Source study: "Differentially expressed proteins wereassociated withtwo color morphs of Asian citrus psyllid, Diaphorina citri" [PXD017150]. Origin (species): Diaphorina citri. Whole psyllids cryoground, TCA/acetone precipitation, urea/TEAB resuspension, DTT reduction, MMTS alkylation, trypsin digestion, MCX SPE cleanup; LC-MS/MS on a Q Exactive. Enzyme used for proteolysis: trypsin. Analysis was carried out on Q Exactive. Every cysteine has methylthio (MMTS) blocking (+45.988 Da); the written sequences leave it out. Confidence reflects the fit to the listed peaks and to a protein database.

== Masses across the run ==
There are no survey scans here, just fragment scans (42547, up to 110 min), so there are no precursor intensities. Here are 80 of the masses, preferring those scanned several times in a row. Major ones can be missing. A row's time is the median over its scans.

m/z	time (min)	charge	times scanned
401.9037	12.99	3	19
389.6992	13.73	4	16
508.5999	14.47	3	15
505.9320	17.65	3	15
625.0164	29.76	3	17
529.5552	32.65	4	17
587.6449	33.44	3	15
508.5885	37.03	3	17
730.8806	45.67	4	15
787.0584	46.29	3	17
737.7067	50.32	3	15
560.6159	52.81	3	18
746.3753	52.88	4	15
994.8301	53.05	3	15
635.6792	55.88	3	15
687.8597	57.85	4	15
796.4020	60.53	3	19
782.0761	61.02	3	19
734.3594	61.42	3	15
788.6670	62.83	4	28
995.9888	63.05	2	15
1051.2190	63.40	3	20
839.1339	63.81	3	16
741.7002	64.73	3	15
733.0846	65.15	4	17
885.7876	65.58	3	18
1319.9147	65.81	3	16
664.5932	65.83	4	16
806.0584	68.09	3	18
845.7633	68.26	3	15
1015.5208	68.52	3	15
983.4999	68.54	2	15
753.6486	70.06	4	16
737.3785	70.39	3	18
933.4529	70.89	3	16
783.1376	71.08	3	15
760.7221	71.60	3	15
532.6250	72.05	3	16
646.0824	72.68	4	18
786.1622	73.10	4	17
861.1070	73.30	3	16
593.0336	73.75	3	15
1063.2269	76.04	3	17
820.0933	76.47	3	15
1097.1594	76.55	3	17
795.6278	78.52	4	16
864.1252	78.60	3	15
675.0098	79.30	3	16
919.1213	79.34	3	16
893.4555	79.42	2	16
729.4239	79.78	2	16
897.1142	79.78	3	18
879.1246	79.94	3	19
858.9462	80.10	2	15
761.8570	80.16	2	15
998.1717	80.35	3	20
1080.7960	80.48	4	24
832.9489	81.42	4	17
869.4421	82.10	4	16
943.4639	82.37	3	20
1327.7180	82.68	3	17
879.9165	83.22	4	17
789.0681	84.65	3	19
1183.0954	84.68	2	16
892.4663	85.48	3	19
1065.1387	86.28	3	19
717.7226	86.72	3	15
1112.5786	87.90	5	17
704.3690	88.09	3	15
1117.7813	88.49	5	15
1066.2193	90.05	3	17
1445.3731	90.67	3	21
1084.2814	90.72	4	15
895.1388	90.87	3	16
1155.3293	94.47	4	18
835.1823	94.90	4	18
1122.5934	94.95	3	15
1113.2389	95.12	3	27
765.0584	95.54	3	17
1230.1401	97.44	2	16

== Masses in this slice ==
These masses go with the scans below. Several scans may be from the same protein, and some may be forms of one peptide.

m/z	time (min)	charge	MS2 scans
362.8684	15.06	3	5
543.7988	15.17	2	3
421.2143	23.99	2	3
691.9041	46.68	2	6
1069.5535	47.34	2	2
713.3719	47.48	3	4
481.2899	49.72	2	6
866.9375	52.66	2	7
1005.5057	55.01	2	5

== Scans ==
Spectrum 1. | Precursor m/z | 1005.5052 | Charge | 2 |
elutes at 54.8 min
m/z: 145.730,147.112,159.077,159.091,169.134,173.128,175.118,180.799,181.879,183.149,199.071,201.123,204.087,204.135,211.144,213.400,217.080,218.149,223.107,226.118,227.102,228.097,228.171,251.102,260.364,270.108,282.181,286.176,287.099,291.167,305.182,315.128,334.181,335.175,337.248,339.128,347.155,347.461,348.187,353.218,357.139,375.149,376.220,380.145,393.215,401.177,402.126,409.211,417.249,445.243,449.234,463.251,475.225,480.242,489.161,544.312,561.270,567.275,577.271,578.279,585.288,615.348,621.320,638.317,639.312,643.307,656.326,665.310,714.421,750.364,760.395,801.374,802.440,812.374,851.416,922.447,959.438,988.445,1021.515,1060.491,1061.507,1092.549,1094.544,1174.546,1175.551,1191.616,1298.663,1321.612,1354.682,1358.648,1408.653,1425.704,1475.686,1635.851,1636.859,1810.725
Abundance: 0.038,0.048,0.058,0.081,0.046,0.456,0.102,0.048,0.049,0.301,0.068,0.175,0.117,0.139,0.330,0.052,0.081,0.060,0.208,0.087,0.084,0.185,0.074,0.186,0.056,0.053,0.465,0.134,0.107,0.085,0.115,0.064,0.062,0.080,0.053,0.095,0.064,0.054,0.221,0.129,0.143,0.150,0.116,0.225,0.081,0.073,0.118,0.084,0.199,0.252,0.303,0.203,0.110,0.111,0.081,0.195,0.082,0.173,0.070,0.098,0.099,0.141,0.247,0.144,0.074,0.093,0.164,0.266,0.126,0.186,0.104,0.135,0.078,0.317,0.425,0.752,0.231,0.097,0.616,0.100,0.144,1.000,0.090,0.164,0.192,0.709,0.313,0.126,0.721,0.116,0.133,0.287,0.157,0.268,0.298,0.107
Sequence: ASSEPLAYVAVATESASASAK (99%)
Interpreted peaks:
ion	m/z
y1	147.112
b2	159.077
int PL-28	183.149
int SE-18	199.071
y2-17	201.123
int PL	211.144
int SE	217.080
y2	218.149
int EP	227.102
b3-18	228.097
int PLA	282.181
y3	305.182
a4	347.155
b4-18	357.139
b4	375.149
y4	376.220
y5-18	445.243
y5	463.251
int PLAYV	544.312
b6-18	567.275
b6	585.288
int PLAYVA	615.348
y7	621.320
b7-18	638.317
b7	656.326
y8	750.364
b8-18	801.374
y9	851.416
y10	922.447
y11	1021.515
y12	1092.549
y13	1191.616
y14	1354.682
y15	1425.704
y17	1635.851
y17 13C	1636.859

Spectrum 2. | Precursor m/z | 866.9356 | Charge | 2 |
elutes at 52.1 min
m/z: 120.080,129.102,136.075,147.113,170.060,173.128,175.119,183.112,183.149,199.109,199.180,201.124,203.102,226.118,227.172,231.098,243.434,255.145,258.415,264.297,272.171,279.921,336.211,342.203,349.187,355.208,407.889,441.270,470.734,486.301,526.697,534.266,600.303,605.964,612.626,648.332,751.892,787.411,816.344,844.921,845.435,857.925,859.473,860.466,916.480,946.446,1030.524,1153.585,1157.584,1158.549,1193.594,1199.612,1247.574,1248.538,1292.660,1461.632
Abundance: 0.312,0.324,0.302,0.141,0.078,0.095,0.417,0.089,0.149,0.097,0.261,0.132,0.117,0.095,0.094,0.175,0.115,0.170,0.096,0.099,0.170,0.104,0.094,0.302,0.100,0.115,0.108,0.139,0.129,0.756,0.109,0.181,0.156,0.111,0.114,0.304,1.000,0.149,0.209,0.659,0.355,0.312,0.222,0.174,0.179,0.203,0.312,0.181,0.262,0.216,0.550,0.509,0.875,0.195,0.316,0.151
Sequence: TEFRPWEVSDLTPR (99%)
Interpreted peaks:
ion	m/z
Imm-F	120.080
y1	175.119
int TP	199.109
a2	203.102
b2	231.098
y2-17	255.145
y2	272.171
y3-18	355.208
y4	486.301
b4	534.266
y10(2+)	600.303
y12(2+)	751.892
precursor-18(2+)	857.925
y8	916.480
b7	946.446
y10	1199.612
b10	1247.574

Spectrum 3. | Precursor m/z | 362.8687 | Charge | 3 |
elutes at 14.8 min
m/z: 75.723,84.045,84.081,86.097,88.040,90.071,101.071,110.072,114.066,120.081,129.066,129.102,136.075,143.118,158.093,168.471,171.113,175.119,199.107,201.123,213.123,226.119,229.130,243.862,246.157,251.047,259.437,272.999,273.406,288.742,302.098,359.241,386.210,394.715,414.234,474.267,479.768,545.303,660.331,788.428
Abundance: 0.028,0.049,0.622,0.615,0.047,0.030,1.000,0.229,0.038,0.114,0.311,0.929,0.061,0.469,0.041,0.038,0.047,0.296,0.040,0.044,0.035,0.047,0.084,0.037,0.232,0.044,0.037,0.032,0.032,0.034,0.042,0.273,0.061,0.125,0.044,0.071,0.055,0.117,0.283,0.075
Sequence: GAGIKDADIAR (99%)
Interpreted peaks:
ion	m/z
Imm-K-17	84.081
Imm-L/I	86.097
Imm-D	88.040
a2	101.071
b2	129.066
int GI-28	143.118
a3	158.093
int GI	171.113
y1	175.119
y2-17	229.130
y2	246.157
int DAD	302.098
y3	359.241
y7(2+)	394.715
int GIKD	414.234
y4	474.267
y9(2+)	479.768
y5	545.303
y6	660.331
y7	788.428

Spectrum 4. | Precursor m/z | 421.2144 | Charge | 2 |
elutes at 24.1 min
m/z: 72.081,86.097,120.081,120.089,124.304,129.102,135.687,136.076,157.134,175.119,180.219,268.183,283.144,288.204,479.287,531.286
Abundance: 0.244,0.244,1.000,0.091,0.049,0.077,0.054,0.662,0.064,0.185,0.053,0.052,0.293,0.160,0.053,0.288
Sequence: FYGGELR (60%)
Interpreted peaks:
ion	m/z
Imm-L/I	86.097
Imm-F	120.081
Imm-Y	136.076
y1	175.119
a2	283.144
y2	288.204
y5	531.286

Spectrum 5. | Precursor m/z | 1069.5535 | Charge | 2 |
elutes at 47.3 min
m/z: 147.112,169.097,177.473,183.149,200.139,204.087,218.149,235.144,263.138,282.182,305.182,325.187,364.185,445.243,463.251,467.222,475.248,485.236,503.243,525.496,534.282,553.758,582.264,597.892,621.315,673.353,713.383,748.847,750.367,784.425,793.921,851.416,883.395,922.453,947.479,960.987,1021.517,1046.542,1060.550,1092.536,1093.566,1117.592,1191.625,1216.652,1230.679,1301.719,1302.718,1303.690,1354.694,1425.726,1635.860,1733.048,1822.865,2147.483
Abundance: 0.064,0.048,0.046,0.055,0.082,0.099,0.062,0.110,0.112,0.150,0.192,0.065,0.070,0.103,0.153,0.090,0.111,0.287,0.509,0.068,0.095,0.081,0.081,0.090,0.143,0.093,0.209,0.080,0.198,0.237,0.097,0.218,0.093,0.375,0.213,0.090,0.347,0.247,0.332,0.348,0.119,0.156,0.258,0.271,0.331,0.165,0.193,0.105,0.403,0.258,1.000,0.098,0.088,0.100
Relative to scan 1, this peptide measures about 128.10 Da heavier. Recurring here: that scan's y9, y10, y11, y12, y13, y14, y15 and y17. Moved by the same mass: that scan's b4 to 503.243 (b5 here), b6 to 713.383 (b7 here), b7 to 784.425 (b8 here).
Sequence: KASSEPLAYVAVATESASASAK (99%)
Interpreted peaks:
ion	m/z
y1	147.112
b2	200.139
y2	218.149
int YV-28	235.144
int YV	263.138
int PLA	282.182
y3	305.182
y5-18	445.243
y5	463.251
a5	475.248
b5-18	485.236
b5	503.243
y6	534.282
y7	621.315
b7	713.383
y8	750.367
b8	784.425
b16-18(2+)	793.921
y9	851.416
y10	922.453
b9	947.479
b20(2+)	960.987
y11	1021.517
b10	1046.542
precursor-18(2+)	1060.550
y12	1092.536
b11	1117.592
y13	1191.625
b12	1216.652
y14	1354.694
y15	1425.726
y17	1635.860

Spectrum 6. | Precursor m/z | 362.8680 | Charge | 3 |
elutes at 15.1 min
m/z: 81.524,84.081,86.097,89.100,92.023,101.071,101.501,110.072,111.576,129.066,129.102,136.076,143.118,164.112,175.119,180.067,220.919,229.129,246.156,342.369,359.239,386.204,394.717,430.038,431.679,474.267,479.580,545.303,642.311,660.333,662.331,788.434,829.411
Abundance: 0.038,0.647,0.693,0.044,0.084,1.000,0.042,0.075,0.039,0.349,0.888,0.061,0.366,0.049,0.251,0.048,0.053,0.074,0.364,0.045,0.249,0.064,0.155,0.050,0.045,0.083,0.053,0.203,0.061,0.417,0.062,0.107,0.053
The same precursor as scan 3 and at about the same time. Recurring here: that scan's y1, y2, y3, y4, y5, y6, y7 and y7(2+).
Sequence: GAGIKDADIAR (99%)
Interpreted peaks:
ion	m/z
Imm-K-17	84.081
Imm-L/I	86.097
a2	101.071
b2	129.066
y1	175.119
y2-17	229.129
y2	246.156
y3	359.239
y7-17(2+)	386.204
y7(2+)	394.717
y4	474.267
y5	545.303
y6	660.333
y7	788.434

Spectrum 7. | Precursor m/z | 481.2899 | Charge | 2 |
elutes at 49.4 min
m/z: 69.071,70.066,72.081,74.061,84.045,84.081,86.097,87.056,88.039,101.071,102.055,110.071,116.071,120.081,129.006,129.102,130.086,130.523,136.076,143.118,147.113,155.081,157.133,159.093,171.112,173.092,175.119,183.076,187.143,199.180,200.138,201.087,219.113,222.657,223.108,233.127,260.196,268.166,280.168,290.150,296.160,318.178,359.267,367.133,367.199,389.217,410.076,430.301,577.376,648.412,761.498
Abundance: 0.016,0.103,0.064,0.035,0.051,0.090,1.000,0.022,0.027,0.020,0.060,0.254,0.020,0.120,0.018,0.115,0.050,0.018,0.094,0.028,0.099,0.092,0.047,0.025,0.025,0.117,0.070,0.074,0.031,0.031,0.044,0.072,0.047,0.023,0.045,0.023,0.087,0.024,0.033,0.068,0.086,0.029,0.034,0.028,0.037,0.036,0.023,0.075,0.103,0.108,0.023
Sequence: EALAFAVLK (99%)
Interpreted peaks:
ion	m/z
Imm-V	72.081
Imm-E-18	84.045
Imm-K-17	84.081
Imm-L/I	86.097
a1	102.055
Imm-F	120.081
y1-18	129.102
y1-17	130.086
int AV-28	143.118
y1	147.113
int AV	171.112
a2	173.092
b2-18	183.076
b2	201.087
int AF	219.113
y2	260.196
int AFA	290.150
b3-18	296.160
y3	359.267
b4-18	367.199
int AFAV	389.217
y4	430.301
y5	577.376
y6	648.412
y7	761.498

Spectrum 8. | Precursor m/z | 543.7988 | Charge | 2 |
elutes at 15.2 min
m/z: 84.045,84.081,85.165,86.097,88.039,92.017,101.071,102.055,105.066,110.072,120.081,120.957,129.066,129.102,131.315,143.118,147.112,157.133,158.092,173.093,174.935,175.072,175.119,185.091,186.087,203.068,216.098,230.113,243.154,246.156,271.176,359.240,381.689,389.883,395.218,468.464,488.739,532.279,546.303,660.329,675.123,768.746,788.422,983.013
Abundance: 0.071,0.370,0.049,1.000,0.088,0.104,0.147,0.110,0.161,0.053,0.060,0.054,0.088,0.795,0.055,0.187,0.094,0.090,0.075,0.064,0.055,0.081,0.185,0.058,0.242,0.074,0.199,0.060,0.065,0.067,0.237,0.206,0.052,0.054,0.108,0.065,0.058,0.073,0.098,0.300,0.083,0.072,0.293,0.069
The same neutral mass as scan 6, in a different charge state and at about the same time. The peaks in common include that scan's b2, y1, y2, y3, y6 and y7.
Sequence: GAGIKDADIAR (99%)
Interpreted peaks:
ion	m/z
Imm-K-17	84.081
Imm-L/I	86.097
Imm-D	88.039
a2	101.071
b2	129.066
a3	158.092
y1	175.119
b3	186.087
y2	246.156
y3	359.240
y6	660.329
y7	788.422

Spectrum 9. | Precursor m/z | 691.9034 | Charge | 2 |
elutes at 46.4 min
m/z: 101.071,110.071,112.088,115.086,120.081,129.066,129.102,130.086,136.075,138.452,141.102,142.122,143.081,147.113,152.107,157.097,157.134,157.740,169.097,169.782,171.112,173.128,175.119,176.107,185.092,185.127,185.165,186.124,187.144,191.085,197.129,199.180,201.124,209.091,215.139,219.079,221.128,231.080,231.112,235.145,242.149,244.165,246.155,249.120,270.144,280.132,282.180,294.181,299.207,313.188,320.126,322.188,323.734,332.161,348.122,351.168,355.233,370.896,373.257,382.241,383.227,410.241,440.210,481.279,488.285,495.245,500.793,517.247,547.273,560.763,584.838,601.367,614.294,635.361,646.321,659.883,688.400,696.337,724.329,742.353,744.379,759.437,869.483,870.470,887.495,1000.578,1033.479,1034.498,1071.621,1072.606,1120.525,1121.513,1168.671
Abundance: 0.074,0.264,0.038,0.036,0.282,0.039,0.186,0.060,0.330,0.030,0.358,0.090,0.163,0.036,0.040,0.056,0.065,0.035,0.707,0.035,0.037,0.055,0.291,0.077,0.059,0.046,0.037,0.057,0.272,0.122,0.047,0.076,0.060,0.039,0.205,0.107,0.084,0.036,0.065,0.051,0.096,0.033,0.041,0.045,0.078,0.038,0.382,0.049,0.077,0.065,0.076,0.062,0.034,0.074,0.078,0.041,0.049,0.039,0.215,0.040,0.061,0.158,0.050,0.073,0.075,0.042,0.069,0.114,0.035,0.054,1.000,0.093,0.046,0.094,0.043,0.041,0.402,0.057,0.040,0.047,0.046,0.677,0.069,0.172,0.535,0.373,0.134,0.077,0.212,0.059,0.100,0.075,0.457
Sequence: ITPALQASIDVVR (99%)
Interpreted peaks:
ion	m/z
Imm-Q	101.071
Imm-R-17	112.088
int PA-28	141.102
int AL-28	157.134
int PA	169.097
int SI-28	173.128
y1	175.119
int AL	185.127
a2	187.144
b2-18	197.129
int SI	201.124
b2	215.139
int LQ	242.149
int TPA	270.144
int PAL	282.180
b3-18	294.181
int ALQ	313.188
a4	355.233
y3	373.257
b4	383.227
int PALQ	410.241
int PALQA	481.279
y4	488.285
y9(2+)	500.793
y11(2+)	584.838
y5	601.367
y12(2+)	635.361
y6	688.400
y7	759.437
y8-18	869.483
y8-17	870.470
y8	887.495
y9	1000.578
y10	1071.621
y11	1168.671

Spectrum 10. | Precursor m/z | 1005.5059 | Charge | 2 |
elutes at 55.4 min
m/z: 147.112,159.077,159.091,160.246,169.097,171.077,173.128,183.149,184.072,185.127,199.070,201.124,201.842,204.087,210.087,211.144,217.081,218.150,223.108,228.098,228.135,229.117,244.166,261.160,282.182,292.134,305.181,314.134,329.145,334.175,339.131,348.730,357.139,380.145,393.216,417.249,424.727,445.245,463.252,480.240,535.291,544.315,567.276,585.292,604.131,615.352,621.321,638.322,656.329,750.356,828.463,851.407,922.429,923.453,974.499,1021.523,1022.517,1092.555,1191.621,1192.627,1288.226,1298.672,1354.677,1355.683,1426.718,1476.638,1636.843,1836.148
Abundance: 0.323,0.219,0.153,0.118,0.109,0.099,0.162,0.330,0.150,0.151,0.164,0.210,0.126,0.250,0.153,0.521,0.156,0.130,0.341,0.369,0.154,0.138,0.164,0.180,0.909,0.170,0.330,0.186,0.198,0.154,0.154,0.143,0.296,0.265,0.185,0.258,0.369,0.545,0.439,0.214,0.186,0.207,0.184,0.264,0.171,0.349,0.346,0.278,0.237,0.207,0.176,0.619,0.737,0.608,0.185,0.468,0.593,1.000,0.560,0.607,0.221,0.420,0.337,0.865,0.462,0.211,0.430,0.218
Same precursor as scan 1. The peaks in common include that scan's y5, y7, y8, y9, y11, y12, y13 and y14.
Sequence: ASSEPLAYVAVATESASASAK (99%)
Interpreted peaks:
ion	m/z
y1	147.112
b2	159.077
y2-17	201.124
y2	218.150
b3-18	228.098
int PLA	282.182
y3	305.181
int SEP	314.134
int AYV	334.175
b4-18	357.139
y5-18	445.245
y5	463.252
int PLAYV	544.315
b6-18	567.276
b6	585.292
int PLAYVA	615.352
y7	621.321
b7-18	638.322
b7	656.329
y8	750.356
y9	851.407
y11	1021.523
y11 13C	1022.517
y12	1092.555
y13	1191.621
y13 13C	1192.627
y14	1354.677

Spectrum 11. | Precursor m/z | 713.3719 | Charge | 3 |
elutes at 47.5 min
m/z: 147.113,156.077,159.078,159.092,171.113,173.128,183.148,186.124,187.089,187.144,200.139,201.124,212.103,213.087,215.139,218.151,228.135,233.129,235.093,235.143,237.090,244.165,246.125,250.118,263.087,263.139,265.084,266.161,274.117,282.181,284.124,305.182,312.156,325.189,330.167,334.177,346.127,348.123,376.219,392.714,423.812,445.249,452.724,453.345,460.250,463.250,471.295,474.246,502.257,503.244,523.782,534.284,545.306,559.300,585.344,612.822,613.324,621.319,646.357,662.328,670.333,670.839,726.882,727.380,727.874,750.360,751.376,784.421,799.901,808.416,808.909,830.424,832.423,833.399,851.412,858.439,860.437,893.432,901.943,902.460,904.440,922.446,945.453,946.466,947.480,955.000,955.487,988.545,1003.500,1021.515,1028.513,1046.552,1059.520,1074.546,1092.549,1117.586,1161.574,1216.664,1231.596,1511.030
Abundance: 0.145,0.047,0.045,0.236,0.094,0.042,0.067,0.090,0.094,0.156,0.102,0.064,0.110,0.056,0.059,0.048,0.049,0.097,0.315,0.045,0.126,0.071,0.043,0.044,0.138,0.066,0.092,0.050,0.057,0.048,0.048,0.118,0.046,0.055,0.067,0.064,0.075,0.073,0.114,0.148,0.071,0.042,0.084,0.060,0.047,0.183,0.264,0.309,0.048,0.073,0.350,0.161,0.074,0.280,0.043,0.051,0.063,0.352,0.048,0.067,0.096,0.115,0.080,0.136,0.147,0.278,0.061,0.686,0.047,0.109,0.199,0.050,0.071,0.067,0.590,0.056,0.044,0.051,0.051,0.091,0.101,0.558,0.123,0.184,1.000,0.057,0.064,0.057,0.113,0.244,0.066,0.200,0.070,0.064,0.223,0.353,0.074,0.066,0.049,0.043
Same neutral mass as scan 5, in a different charge state and at about the same time. The peaks in common include scan 5's y5, y6, y7, y8, y9, y10, y11 and y12.
Sequence: KASSEPLAYVAVATESASASAK (99%)
Interpreted peaks:
ion	m/z
y1	147.113
int AS	159.078
int VA	171.113
b2	200.139
y2-17	201.124
y2	218.151
int YV-28	235.143
int YV	263.139
int PLA	282.181
y3	305.182
int AYV	334.177
y4	376.219
b8(2+)	392.714
y10-18(2+)	452.724
y5	463.250
b9(2+)	474.246
y11-18(2+)	502.257
b5	503.244
b10(2+)	523.782
y6	534.284
b11(2+)	559.300
y7	621.319
y8	750.360
b8	784.421
y9-18	833.399
y9	851.412
y10-18	904.440
y10	922.446
b9	947.480
y11-18	1003.500
y11	1021.515
b10	1046.552
y12-18	1074.546
y12	1092.549
b11	1117.586
b12	1216.664

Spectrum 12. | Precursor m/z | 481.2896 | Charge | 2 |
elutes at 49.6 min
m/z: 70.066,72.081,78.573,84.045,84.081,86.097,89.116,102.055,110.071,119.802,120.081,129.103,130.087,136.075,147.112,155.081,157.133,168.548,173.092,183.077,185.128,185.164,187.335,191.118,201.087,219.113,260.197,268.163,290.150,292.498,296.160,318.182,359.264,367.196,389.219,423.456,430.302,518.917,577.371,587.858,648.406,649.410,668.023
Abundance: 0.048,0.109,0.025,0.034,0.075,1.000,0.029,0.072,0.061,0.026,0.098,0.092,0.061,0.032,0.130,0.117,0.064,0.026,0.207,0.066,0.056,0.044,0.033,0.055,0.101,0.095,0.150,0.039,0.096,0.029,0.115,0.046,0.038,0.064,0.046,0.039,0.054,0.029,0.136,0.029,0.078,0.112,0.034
Same precursor as scan 7 and at about the same time. Recurring here: that scan's b2, y1, y2, y3, y4, y5 and y6.
Sequence: EALAFAVLK (99%)
Interpreted peaks:
ion	m/z
Imm-V	72.081
Imm-E-18	84.045
Imm-K-17	84.081
Imm-L/I	86.097
a1	102.055
Imm-F	120.081
y1-18	129.103
y1-17	130.087
y1	147.112
int AL-28	157.133
a2	173.092
b2-18	183.077
int AL	185.128
int AF-28	191.118
b2	201.087
int AF	219.113
y2	260.197
int AFA	290.150
b3-18	296.160
int FAV	318.182
y3	359.264
b4-18	367.196
int AFAV	389.219
y4	430.302
y5	577.371
y6	648.406

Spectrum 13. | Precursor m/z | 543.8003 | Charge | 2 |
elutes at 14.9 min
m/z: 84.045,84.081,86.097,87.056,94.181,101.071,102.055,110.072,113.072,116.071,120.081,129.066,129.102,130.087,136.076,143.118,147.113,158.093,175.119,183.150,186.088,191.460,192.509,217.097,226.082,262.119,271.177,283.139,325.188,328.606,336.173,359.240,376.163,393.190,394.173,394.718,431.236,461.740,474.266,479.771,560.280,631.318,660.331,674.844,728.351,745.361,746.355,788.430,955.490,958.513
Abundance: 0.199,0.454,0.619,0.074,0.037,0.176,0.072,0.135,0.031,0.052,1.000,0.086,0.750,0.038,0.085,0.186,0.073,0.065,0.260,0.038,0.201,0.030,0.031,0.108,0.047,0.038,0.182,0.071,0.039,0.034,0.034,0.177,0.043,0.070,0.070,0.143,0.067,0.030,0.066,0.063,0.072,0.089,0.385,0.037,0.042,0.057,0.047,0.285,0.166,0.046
Same neutral mass as scan 3, at another charge and at about the same time. Shared peaks include that scan's b2, y1, y3, y4, y6, y7, y7(2+) and y9(2+).
Sequence: GAGIKDADIAR (99%)
Interpreted peaks:
ion	m/z
Imm-K-17	84.081
Imm-L/I	86.097
a2	101.071
b2	129.066
a3	158.093
y1	175.119
b3	186.088
y3	359.240
y7(2+)	394.718
y4	474.266
y9(2+)	479.771
y6	660.331
b8	728.351
y7	788.430

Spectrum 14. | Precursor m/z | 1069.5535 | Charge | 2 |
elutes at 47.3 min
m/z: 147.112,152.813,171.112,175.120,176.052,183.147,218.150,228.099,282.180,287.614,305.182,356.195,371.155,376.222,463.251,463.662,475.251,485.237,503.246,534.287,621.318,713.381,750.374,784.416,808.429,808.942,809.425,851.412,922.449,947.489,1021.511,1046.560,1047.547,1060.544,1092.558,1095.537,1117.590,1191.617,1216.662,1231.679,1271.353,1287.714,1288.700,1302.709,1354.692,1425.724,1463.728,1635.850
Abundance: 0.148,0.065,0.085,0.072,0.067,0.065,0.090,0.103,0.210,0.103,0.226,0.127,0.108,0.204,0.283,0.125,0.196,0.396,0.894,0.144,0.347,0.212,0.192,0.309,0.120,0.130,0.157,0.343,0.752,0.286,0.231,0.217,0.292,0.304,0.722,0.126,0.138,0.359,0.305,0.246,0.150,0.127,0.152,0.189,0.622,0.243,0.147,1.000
The same precursor as scan 5 and at about the same time. The peaks in common include that scan's y9, y10, y11, y12, y13, y14, y15 and y17.
Sequence: KASSEPLAYVAVATESASASAK (99%)
Interpreted peaks:
ion	m/z
y1	147.112
int VA	171.112
y2	218.150
int PLA	282.180
y3	305.182
b4-18	356.195
y4	376.222
y5	463.251
a5	475.251
b5-18	485.237
b5	503.246
y6	534.287
y7	621.318
b7	713.381
y8	750.374
b8	784.416
y17-18(2+)	809.425
y9	851.412
y10	922.449
b9	947.489
y11	1021.511
b10	1046.560
precursor-18(2+)	1060.544
y12	1092.558
b11	1117.590
y13	1191.617
b12	1216.662
b13	1287.714
y14	1354.692
y15	1425.724
y17	1635.850

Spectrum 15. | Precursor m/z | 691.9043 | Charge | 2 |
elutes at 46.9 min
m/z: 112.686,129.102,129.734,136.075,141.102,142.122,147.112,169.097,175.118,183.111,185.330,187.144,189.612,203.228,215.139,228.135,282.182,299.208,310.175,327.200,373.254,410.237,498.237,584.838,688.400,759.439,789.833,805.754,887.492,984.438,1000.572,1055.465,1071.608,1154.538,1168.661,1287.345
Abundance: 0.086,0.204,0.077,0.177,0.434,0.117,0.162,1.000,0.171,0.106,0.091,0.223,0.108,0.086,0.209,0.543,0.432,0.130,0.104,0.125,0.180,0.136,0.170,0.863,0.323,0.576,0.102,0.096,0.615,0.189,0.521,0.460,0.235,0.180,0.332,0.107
Same precursor as scan 9. The peaks in common include scan 9's y3, y6, y7, y8, y9, y10, y11 and y11(2+).
Sequence: ITPALQASIDVVR (99%)
Interpreted peaks:
ion	m/z
int PA-28	141.102
int PA	169.097
y1	175.118
a2	187.144
b2	215.139
int PAL	282.182
y3	373.254
int PALQ	410.237
y11(2+)	584.838
y6	688.400
y7	759.439
y8	887.492
y9	1000.572
y10	1071.608
y11	1168.661
Another precursor seems to contribute: AGVVADEIEGMYK (2+, m/z 691.34): y1 147.112, b3 228.135, y2 310.175, b4 327.200, y4 498.237, y8 984.438, y9 1055.465, y10 1154.538

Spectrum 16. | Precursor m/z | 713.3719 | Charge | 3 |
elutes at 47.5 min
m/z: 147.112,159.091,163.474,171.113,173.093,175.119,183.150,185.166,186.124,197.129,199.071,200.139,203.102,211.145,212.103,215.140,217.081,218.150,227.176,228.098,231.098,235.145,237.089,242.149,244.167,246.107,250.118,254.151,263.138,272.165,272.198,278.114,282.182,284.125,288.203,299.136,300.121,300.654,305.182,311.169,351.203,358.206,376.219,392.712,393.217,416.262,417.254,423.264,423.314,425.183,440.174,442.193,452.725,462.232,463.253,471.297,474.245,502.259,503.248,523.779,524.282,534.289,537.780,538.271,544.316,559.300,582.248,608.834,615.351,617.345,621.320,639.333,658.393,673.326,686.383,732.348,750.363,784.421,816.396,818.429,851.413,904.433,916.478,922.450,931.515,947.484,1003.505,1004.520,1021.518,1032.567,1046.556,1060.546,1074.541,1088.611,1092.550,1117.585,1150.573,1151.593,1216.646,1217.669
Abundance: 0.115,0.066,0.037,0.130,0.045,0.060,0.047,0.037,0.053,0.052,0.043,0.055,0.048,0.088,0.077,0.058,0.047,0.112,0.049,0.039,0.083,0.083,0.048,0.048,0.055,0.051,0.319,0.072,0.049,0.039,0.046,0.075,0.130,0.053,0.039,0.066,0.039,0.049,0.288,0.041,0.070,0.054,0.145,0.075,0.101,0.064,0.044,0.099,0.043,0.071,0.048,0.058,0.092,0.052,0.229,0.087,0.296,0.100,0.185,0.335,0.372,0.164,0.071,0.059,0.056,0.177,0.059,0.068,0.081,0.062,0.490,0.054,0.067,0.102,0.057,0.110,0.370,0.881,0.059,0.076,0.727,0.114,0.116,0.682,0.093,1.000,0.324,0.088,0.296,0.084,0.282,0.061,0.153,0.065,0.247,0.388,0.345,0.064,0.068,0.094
The same precursor as scan 11 and at about the same time. Shared peaks include scan 11's y5, y6, y7, y8, y9, y10, y11 and y12.
Sequence: KASSEPLAYVAVATESASASAK (99%)
Interpreted peaks:
ion	m/z
y1	147.112
int VA	171.113
int AT	173.093
int PL-28	183.150
int SE-18	199.071
b2	200.139
int TE-28	203.102
int PL	211.145
int SE	217.081
y2	218.150
int ASS-18	228.098
int TE	231.098
int YV-28	235.145
int AVA	242.149
int ASS	246.107
int YV	263.138
int PLA	282.182
b6(2+)	300.654
y3	305.182
y4-18	358.206
y4	376.219
b8(2+)	392.712
y10-18(2+)	452.725
y5	463.253
b9(2+)	474.245
y11-18(2+)	502.259
b5	503.248
b10(2+)	523.779
b10(2+) 13C	524.282
y6	534.289
y12-18(2+)	537.780
y12-17(2+)	538.271
int PLAYV	544.316
b11(2+)	559.300
b12(2+)	608.834
int PLAYVA	615.351
y7	621.320
y8-18	732.348
y8	750.363
b8	784.421
y17(2+)	818.429
y9	851.413
y10-18	904.433
y10	922.450
b9	947.484
y11-18	1003.505
y11	1021.518
b10	1046.556
y12-18	1074.541
y12	1092.550
b11	1117.585

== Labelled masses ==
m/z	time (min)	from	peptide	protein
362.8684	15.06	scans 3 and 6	GAGIKDADIAR	Cytochrome b-c1 complex subunit 2, mitochondrial (A0A3Q0J125)
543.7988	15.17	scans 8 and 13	GAGIKDADIAR	Cytochrome b-c1 complex subunit 2, mitochondrial (A0A3Q0J125)
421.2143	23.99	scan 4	FYGGELR (uncertain)	Cytochrome b-c1 complex subunit 2, mitochondrial (A0A3Q0J125), if the peptide is right
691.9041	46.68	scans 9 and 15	ITPALQASIDVVR	Cytochrome b-c1 complex subunit 2, mitochondrial (A0A3Q0J125)
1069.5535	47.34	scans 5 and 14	KASSEPLAYVAVATESASASAK	Cytochrome b-c1 complex subunit 2, mitochondrial (A0A3Q0J125)
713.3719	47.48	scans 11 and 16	KASSEPLAYVAVATESASASAK	Cytochrome b-c1 complex subunit 2, mitochondrial (A0A3Q0J125)
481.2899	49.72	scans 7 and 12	EALAFAVLK	Cytochrome b-c1 complex subunit 2, mitochondrial (A0A3Q0J125)
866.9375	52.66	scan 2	TEFRPWEVSDLTPR	Cytochrome b-c1 complex subunit 2, mitochondrial (A0A3Q0J125)
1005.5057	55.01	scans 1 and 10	ASSEPLAYVAVATESASASAK	Cytochrome b-c1 complex subunit 2, mitochondrial (A0A3Q0J125)

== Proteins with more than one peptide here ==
- Scans 1, 2, 3, 5, 6, 7, 8, 9, 10, 11, 12, 13, 14, 15 and 16: 6 peptides of Cytochrome b-c1 complex subunit 2, mitochondrial (LOC103510564, A0A3Q0J125). These scans cover residues 138-151, 208-238 and 280-303 of its 385 residues. Scan 4 may belong here too.